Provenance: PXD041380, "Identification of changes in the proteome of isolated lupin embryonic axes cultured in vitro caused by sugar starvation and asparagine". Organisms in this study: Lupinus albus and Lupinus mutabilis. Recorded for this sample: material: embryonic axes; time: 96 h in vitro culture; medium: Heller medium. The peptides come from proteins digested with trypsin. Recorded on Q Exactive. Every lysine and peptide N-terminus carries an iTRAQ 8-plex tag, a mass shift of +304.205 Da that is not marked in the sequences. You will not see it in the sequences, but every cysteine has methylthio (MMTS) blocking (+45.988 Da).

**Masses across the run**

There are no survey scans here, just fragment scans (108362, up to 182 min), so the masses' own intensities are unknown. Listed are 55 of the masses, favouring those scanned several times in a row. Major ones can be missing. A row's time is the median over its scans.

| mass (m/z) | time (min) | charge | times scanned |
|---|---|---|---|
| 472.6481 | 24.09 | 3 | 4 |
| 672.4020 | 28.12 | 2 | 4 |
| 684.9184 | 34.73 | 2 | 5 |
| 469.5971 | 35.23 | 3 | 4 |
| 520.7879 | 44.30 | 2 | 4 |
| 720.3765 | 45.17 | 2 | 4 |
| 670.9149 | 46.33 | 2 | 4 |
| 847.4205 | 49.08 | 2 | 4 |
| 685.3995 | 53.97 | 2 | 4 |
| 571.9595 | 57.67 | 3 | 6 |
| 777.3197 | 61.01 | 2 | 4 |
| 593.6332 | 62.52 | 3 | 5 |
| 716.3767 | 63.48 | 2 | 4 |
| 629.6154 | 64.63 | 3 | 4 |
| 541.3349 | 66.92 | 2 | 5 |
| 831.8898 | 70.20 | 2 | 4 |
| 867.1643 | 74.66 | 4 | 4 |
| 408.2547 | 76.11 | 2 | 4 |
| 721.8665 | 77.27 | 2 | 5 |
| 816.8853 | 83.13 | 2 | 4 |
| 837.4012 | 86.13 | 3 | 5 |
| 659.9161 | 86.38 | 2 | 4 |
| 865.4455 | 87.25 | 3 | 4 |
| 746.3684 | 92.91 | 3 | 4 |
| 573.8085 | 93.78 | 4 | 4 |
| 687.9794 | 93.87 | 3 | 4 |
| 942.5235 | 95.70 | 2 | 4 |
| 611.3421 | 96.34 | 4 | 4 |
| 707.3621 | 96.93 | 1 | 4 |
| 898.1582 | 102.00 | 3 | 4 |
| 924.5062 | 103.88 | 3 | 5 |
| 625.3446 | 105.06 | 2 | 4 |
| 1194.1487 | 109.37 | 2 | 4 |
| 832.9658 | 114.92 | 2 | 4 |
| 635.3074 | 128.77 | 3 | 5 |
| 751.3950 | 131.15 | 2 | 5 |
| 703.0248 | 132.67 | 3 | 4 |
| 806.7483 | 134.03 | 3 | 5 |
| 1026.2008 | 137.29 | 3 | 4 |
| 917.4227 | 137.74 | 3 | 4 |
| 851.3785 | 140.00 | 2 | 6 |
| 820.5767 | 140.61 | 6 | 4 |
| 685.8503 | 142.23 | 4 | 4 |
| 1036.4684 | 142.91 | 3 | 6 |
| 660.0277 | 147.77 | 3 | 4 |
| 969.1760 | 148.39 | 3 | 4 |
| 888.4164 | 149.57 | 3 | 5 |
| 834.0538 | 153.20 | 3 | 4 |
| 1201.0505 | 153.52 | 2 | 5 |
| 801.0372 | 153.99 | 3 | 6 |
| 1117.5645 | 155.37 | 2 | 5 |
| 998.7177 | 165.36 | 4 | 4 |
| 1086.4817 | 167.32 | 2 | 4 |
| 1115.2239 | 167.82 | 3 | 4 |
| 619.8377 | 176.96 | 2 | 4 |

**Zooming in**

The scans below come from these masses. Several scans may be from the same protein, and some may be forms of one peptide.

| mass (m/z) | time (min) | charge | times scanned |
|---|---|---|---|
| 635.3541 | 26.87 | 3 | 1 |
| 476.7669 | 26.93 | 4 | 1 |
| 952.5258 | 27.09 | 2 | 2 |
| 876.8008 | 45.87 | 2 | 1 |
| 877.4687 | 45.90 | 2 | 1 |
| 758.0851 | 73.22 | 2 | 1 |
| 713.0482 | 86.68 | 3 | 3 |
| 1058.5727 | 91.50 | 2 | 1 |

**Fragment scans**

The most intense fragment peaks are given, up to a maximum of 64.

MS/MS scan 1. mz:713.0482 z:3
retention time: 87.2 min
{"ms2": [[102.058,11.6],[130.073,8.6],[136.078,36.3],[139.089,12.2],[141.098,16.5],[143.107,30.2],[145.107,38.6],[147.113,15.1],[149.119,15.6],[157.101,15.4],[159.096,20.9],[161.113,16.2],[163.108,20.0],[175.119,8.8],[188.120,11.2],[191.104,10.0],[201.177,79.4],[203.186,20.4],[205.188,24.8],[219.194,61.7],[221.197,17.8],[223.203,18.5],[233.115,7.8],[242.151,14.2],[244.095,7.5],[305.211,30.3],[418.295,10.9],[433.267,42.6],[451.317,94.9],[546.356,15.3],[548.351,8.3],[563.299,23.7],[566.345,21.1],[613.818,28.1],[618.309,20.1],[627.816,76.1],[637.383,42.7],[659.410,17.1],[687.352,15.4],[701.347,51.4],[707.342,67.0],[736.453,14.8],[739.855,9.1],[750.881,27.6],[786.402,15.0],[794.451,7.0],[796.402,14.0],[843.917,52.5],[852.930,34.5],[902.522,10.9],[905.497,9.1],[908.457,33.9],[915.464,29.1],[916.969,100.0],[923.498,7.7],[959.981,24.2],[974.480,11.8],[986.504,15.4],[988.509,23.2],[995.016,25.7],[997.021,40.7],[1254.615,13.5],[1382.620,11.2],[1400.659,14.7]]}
Peak annotations: none made
Peptide: not identified

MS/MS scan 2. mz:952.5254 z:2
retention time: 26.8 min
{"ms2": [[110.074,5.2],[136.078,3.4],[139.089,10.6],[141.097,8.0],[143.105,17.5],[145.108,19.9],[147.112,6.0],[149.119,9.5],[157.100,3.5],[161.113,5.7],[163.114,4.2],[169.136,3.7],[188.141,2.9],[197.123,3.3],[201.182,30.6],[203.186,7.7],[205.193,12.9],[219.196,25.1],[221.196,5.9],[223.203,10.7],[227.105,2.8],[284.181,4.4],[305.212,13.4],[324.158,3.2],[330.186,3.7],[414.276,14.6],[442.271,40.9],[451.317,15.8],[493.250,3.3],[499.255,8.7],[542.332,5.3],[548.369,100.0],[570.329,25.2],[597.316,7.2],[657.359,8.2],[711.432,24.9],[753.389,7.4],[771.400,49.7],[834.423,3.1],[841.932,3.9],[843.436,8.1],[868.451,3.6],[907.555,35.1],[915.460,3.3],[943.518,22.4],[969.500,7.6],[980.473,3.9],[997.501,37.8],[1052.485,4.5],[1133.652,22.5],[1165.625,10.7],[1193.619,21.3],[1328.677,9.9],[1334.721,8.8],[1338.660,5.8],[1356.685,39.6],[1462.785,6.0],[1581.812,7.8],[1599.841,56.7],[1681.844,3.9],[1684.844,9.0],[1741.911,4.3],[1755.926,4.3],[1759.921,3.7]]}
Peak annotations: 451.317 [y1 +K], 548.369 [y2 +P], 711.432 [y3 +Y], 907.555 [y5 +PV], 1133.652 [y7 +PE], 1334.721 [y9 +SN], 1462.785 [y10 +Q], 442.271 [b1 +H], 570.329 [b2 +Q], 657.359 [b3 +S], 771.400 [b4 +N], 868.451 [b5 +P], 997.501 [b6 +E], 499.255 [b6 2+], 1193.619 [b8 +PV], 597.316 [b8 2+], 1356.685 [b9 +Y], 753.389 [b4-H2O], 980.473 [b6-NH3], 1338.660 [b9-H2O], 414.276 [a1], 542.332 [a2], 969.500 [a6], 1165.625 [a8], 943.518 [p-H2O 2+], 324.158 [int(PEP)], 136.078 [imm. Y], 305.212 [intact tag]
Peptide: HQSNPEPVYPK [confident, 99%]
From: Oxalate--CoA ligase (Lalb_Chr19g0130791, A0A6A4NU50, Lupinus albus)

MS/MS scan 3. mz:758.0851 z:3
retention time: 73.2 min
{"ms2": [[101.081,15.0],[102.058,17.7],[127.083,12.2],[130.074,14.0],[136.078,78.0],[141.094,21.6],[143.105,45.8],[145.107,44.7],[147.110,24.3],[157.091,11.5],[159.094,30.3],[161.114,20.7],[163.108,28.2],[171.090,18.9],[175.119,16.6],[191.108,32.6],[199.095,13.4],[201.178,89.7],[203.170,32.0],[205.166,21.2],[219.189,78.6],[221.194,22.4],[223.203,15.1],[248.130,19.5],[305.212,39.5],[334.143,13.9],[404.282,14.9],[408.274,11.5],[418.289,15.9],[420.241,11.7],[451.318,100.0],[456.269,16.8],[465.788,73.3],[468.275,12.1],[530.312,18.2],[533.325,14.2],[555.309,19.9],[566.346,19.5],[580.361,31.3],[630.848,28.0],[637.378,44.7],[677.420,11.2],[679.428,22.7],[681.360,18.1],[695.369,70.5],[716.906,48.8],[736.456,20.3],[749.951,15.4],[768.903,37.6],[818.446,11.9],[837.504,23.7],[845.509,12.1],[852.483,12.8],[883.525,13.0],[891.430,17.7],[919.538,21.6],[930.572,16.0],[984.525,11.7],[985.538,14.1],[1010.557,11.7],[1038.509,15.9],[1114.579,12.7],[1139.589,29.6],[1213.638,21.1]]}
Peak annotations: 451.318 [y1 +K], 566.346 [y2 +D], 637.378 [y3 +A], 736.456 [y4 +V], 883.525 [y5 +F], 1213.638 [y8 +SNE], 408.274 [b4 2+], 930.572 [b5 +N(+0.98)], 465.788 [b5 2+], 530.312 [b6 2+ +E], 630.848 [b8 2+ +SN], 695.369 [b9 2+ +E], 768.903 [b10 2+ +F], 818.446 [b11 2+ +V], 305.212 [intact tag]
Peptide: RQLLN(+0.98)ESNEFVADK [probable, 95%]
From: Putative triose-phosphate isomerase (Lalb_Chr24g0394141, A0A6A4NG99, Lupinus albus)

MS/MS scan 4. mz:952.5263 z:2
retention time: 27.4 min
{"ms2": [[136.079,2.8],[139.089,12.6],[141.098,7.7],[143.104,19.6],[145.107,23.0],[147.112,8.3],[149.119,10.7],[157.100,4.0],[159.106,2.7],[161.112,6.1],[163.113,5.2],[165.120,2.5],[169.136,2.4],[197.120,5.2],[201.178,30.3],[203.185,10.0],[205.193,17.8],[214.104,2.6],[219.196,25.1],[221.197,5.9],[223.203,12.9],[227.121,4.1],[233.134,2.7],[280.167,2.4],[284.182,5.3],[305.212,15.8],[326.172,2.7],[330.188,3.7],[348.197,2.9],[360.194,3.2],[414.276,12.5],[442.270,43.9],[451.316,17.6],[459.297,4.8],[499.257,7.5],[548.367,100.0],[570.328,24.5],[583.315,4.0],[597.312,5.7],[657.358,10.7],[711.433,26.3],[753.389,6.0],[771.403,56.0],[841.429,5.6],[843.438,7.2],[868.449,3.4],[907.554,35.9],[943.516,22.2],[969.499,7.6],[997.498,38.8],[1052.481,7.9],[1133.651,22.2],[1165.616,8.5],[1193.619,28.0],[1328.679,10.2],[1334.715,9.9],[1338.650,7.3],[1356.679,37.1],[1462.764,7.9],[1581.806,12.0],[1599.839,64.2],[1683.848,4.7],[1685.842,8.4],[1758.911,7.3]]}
The same precursor as scan 2. Shared peaks include scan 2's b8 2+, b9, y1, y2, y3, y5, y7 and y9.
Peak annotations: 451.316 [y1 +K], 548.367 [y2 +P], 711.433 [y3 +Y], 907.554 [y5 +PV], 1133.651 [y7 +PE], 1334.715 [y9 +SN], 442.270 [b1 +H], 570.328 [b2 +Q], 657.358 [b3 +S], 771.403 [b4 +N], 868.449 [b5 +P], 997.498 [b6 +E], 499.257 [b6 2+], 1193.619 [b8 +PV], 597.312 [b8 2+], 1356.679 [b9 +Y], 753.389 [b4-H2O], 414.276 [a1], 969.499 [a6], 1165.616 [a8], 1328.679 [a9], 943.516 [p-H2O 2+], 326.172 [int(EPV)], 305.212 [intact tag]
Peptide: HQSNPEPVYPK [confident, 99%]
From: Oxalate--CoA ligase (Lalb_Chr19g0130791, A0A6A4NU50, Lupinus albus)

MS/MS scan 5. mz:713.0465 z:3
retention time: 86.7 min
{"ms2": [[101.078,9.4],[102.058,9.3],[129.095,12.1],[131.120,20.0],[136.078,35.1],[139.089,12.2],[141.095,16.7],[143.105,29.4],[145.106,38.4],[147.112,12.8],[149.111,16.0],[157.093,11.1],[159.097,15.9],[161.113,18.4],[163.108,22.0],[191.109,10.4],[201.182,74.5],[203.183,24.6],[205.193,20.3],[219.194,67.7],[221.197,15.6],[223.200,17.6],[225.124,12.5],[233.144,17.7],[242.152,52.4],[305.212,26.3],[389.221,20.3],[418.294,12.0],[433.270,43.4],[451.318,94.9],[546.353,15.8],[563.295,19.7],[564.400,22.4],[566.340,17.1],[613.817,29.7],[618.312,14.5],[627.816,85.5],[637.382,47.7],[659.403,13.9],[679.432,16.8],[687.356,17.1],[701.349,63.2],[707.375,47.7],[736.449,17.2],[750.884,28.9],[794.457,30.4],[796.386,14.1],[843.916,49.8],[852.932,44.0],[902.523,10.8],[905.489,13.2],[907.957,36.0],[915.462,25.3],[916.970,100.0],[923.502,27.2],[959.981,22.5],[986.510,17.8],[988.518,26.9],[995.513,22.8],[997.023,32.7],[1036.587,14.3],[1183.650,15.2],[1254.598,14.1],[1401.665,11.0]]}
Compared with scan 3, this peptide measures about 135.12 Da lighter. Recurring here: that scan's y1, y2, y3 and y4.
Peak annotations: 451.318 [y1 +K], 566.340 [y2 +D], 637.382 [y3 +A], 736.449 [y4 +V], 618.312 [y8 2+], 796.386 [y11 2+ +LNE], 852.932 [y12 2+ +L], 433.270 [b1 +Q], 546.353 [b2 +L], 902.523 [b5 +LNE], 707.375 [p-NH3 3+], 305.212 [intact tag]
Peptide: QLLNESNEFVADK and a sodium ion in place of a proton (+21.982 Da), position not fixed by the fragments [probable, 90%]
From: Putative triose-phosphate isomerase (Lalb_Chr24g0394141, A0A6A4NG99, Lupinus albus)

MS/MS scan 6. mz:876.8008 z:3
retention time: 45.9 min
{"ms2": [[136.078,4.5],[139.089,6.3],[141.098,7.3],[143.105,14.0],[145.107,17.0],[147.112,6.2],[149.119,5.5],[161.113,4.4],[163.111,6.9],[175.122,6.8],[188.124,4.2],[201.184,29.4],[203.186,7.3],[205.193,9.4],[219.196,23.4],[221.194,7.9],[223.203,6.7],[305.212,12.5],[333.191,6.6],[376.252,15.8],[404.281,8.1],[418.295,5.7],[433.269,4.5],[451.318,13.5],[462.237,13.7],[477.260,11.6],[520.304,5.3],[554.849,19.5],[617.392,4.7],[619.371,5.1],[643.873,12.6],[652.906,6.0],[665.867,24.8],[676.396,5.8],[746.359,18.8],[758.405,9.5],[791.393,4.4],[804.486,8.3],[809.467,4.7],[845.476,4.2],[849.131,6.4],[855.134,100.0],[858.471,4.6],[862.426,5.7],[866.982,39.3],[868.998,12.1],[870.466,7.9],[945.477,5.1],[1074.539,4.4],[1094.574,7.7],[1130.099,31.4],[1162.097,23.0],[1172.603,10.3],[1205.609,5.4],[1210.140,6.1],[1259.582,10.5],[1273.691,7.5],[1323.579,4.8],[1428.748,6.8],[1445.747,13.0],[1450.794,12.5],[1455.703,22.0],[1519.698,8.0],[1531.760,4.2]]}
Peak annotations: 175.122 [y1 +R], 333.191 [y3 +TG], 462.237 [y4 +E], 791.393 [y7 +TLD], 862.426 [y8 +A], 1323.579 [y12], 1519.698 [y14 +PV], 376.252 [b1 +A], 433.269 [b2 +G], 520.304 [b3 +S], 619.371 [b4 +V], 676.396 [b5 +G], 554.849 [b6 2+ +K], 652.906 [b8 2+ +PV], 1259.582 [y12-CH4SO], 1455.703 [y14-CH4SO], 855.134 [p-CH4SO 3+], 870.466 [p-H2O 3+], 305.212 [intact tag]
Peptide: AGSVGKPVGQEM(+15.99)ATLDETGR as its M+1 isotope [confident, 99%]
From: Oxalate--CoA ligase (Lalb_Chr19g0130791, A0A6A4NU50, Lupinus albus)

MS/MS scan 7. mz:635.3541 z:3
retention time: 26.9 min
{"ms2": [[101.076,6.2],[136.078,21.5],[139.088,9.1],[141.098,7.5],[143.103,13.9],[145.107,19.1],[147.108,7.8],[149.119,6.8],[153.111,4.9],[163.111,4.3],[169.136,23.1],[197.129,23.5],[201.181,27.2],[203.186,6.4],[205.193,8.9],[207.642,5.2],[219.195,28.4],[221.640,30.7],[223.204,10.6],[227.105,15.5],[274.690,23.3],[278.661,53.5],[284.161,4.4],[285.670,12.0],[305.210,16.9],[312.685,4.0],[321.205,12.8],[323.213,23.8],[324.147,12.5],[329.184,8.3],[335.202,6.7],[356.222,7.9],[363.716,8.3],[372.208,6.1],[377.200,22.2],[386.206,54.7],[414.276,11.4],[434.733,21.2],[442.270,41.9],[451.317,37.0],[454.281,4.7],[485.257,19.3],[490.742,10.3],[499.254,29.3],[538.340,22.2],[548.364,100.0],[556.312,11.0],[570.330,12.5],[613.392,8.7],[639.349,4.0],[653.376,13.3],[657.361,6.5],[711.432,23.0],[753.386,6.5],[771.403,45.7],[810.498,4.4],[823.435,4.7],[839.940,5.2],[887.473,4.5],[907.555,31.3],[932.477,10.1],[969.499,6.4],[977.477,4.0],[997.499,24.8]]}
Same neutral mass as scan 4, in a different charge state and at about the same time. Recurring here: that scan's b3, b4, b6, b6 2+, y1, y2, y3 and y5.
Peak annotations: 451.317 [y1 +K], 548.364 [y2 +P], 274.690 [y2 2+], 711.432 [y3 +Y], 356.222 [y3 2+], 810.498 [y4 +V], 907.555 [y5 +P], 454.281 [y5 2+], 442.270 [b1 +H], 221.640 [b1 2+], 570.330 [b2 +Q], 285.670 [b2 2+], 657.361 [b3 +S], 329.184 [b3 2+], 771.403 [b4 +N], 386.206 [b4 2+], 434.733 [b5 2+ +P], 997.499 [b6 +E], 499.254 [b6 2+], 639.349 [b3-H2O], 753.386 [b4-H2O], 377.200 [b4-H2O 2+], 490.742 [b6-NH3 2+], 414.276 [a1], 969.499 [a6], 197.129 [int(PV)], 136.078 [imm. Y], 305.210 [intact tag]
Peptide: HQSNPEPVYPK [confident, 99%]
From: Oxalate--CoA ligase (Lalb_Chr19g0130791, A0A6A4NU50, Lupinus albus)

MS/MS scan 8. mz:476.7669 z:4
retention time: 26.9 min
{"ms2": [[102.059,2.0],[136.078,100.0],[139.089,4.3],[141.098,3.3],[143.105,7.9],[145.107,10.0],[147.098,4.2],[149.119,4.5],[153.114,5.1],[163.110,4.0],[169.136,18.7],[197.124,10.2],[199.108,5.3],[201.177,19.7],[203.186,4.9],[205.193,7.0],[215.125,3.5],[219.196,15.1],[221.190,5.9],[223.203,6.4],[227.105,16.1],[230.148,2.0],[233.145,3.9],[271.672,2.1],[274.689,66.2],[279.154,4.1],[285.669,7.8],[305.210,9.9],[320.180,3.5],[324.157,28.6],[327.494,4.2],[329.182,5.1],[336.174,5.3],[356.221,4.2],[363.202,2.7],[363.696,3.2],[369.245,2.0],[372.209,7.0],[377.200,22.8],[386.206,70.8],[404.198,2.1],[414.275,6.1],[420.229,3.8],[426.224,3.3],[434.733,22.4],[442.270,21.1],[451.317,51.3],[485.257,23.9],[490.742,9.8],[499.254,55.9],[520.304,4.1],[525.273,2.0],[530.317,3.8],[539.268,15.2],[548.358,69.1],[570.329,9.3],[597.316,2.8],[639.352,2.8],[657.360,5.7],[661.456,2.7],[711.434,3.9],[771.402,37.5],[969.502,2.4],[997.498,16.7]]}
The same neutral mass as scan 4, at another charge and at about the same time. The peaks in common include scan 4's b2, b3, b4, b6, b6 2+, b8 2+, y1 and y3.
Peak annotations: 451.317 [y1 +K], 274.689 [y2 2+ +P], 711.434 [y3 +Y], 356.221 [y3 2+], 442.270 [b1 +H], 570.329 [b2 +Q], 285.669 [b2 2+], 657.360 [b3 +S], 329.182 [b3 2+], 771.402 [b4 +N], 386.206 [b4 2+], 434.733 [b5 2+ +P], 997.498 [b6 +E], 499.254 [b6 2+], 597.316 [b8 2+ +PV], 639.352 [b3-H2O], 320.180 [b3-H2O 2+], 377.200 [b4-H2O 2+], 426.224 [b5-NH3 2+], 490.742 [b6-NH3 2+], 539.268 [b7-NH3 2+], 414.275 [a1], 969.502 [a6], 199.108 [int(PE-CO)], 227.105 [int(PE)], 324.157 [int(PEP)], 136.078 [imm. Y], 305.210 [intact tag]
Peptide: HQSNPEPVYPK [confident, 99%]
From: Oxalate--CoA ligase (Lalb_Chr19g0130791, A0A6A4NU50, Lupinus albus)

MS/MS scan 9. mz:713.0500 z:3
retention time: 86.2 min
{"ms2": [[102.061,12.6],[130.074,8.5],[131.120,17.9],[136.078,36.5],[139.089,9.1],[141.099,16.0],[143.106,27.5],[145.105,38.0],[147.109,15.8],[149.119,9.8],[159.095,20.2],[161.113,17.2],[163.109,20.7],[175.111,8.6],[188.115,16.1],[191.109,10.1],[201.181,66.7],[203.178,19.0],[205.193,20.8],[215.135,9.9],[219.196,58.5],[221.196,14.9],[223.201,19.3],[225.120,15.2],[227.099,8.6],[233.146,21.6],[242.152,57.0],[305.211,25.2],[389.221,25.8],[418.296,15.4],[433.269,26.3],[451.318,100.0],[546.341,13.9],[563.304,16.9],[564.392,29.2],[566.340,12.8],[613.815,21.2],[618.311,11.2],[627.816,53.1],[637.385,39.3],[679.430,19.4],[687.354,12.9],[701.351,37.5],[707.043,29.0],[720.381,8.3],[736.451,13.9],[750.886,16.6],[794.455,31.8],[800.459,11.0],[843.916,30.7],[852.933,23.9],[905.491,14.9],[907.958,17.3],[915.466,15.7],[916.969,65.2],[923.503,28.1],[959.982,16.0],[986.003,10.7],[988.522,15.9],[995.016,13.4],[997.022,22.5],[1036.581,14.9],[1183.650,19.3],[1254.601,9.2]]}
The same precursor as scan 5. The peaks in common include scan 5's b1, y1, y2, y3, y4, y8 2+ and y12 2+.
Peak annotations: 451.318 [y1 +K], 566.340 [y2 +D], 637.385 [y3 +A], 736.451 [y4 +V], 618.311 [y8 2+], 852.933 [y12 2+], 433.269 [b1 +Q], 1254.601 [b8], 707.043 [p-H2O 3+], 305.211 [intact tag]
Peptide: QLLNESNEFVADK, carrying a sodium ion in place of a proton (+21.982 Da) at an undetermined site [probable, 90%]
From: Putative triose-phosphate isomerase (Lalb_Chr24g0394141, A0A6A4NG99, Lupinus albus)

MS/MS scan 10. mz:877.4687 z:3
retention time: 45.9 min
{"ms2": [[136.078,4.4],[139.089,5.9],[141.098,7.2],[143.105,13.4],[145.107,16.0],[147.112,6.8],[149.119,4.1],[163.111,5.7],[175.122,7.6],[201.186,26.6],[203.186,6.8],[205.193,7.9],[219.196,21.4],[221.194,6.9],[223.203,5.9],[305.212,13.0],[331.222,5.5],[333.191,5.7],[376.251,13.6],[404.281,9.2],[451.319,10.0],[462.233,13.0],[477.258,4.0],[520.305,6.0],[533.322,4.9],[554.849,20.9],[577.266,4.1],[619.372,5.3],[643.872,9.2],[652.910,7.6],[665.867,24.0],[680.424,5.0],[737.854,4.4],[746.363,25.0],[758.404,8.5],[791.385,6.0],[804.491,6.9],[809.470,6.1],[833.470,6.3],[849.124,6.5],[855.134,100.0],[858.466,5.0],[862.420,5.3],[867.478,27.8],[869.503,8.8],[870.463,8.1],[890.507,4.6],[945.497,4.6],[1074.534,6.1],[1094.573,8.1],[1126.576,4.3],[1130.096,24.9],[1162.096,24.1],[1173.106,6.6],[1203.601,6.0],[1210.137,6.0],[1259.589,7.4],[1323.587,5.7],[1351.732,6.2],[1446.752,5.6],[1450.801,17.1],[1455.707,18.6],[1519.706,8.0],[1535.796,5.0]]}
Peak annotations: 175.122 [y1 +R], 333.191 [y3 +TG], 462.233 [y4 +E], 577.266 [y5 +D], 791.385 [y7 +TL], 862.420 [y8 +A], 1323.587 [y12], 1519.706 [y14 +PV], 1126.576 [y19 2+], 376.251 [b1 +A], 520.305 [b3 +GS], 619.372 [b4 +V], 554.849 [b6 2+ +GK], 652.910 [b8 2+ +PV], 1259.589 [y12-CH4SO], 1455.707 [y14-CH4SO], 1094.573 [y19-CH4SO 2+], 855.134 [p-CH4SO 3+], 870.463 [p-H2O 3+], 305.212 [intact tag]
Peptide: AGSVGKPVGQEM(+15.99)ATLDETGR as its M+3 isotope [confident, 99%]
From: Oxalate--CoA ligase (Lalb_Chr19g0130791, A0A6A4NU50, Lupinus albus)

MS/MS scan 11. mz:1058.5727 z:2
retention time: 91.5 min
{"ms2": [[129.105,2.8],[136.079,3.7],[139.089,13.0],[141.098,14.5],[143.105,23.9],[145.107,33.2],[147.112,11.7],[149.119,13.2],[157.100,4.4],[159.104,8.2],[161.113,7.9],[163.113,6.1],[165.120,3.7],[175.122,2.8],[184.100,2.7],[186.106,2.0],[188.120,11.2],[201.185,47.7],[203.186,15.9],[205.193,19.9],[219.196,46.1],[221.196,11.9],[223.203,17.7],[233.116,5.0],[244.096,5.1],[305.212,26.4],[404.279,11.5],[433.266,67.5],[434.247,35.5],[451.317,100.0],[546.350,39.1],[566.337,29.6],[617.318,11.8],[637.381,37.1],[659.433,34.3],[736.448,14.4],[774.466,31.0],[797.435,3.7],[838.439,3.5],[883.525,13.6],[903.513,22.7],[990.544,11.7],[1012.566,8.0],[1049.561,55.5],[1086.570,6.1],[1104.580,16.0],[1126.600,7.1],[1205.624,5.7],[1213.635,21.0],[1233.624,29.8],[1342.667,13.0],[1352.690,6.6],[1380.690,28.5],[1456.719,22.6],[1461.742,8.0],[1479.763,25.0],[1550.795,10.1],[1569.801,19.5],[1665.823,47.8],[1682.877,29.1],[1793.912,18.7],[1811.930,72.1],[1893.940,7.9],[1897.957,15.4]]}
Against scan 3, the neutral mass is about 156.10 Da lighter. The peaks in common include scan 3's y1, y2, y3, y4, y5 and y8. Moved by the same mass: scan 3's b5 to 774.466 (b4 here).
Peak annotations: 451.317 [y1 +K], 566.337 [y2 +D], 637.381 [y3 +A], 736.448 [y4 +V], 883.525 [y5 +F], 1012.566 [y6 +E], 1126.600 [y7 +N], 1213.635 [y8 +S], 1342.667 [y9 +E], 433.266 [b1 +Q], 546.350 [b2 +L], 659.433 [b3 +L], 774.466 [b4 +N(+0.98)], 903.513 [b5 +E], 990.544 [b6 +S], 1104.580 [b7 +N], 1233.624 [b8 +E], 1380.690 [b9 +F], 1479.763 [b10 +V], 1550.795 [b11 +A], 1665.823 [b12 +D], 1086.570 [b7-H2O], 1461.742 [b10-H2O], 1205.624 [a8], 1352.690 [a9], 1049.561 [p-H2O 2+], 305.212 [intact tag]
Peptide: QLLN(+0.98)ESNEFVADK [confident, 98%]
From: Putative triose-phosphate isomerase (Lalb_Chr24g0394141, A0A6A4NG99, Lupinus albus)

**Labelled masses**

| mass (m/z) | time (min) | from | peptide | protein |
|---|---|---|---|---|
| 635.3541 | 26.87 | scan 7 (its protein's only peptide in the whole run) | HQSNPEPVYPK | Oxalate--CoA ligase (A0A6A4NU50) (rests on one peptide) |
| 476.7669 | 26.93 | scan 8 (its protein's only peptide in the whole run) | HQSNPEPVYPK | Oxalate--CoA ligase (A0A6A4NU50) (rests on one peptide) |
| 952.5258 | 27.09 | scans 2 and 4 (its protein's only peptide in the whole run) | HQSNPEPVYPK | Oxalate--CoA ligase (A0A6A4NU50) (rests on one peptide) |
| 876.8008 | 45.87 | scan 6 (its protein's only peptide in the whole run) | AGSVGKPVGQEM(+15.99)ATLDETGR as its M+1 isotope | Oxalate--CoA ligase (A0A6A4NU50) (rests on one peptide) |
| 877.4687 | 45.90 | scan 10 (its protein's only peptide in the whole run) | AGSVGKPVGQEM(+15.99)ATLDETGR as its M+3 isotope | Oxalate--CoA ligase (A0A6A4NU50) (rests on one peptide) |
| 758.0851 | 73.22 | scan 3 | RQLLN(+0.98)ESNEFVADK | Putative triose-phosphate isomerase (A0A6A4NG99) |
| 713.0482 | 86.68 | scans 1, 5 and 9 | QLLNESNEFVADK plus a sodium ion in place of a proton (+21.982 Da), site not determined | Putative triose-phosphate isomerase (A0A6A4NG99) |
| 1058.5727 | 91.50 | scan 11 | QLLN(+0.98)ESNEFVADK | Putative triose-phosphate isomerase (A0A6A4NG99) |

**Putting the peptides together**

- Scans 2, 4, 6, 7, 8 and 10: 2 peptides of Oxalate--CoA ligase (Lalb_Chr19g0130791, A0A6A4NU50, Lupinus albus). These scans cover residues 277-287 and 340-359 of its 520 residues.
- Scans 3, 5, 9 and 11: 2 peptides of Putative triose-phosphate isomerase (Lalb_Chr24g0394141, A0A6A4NG99, Lupinus albus). These scans cover residues 100-113 of its 253 residues.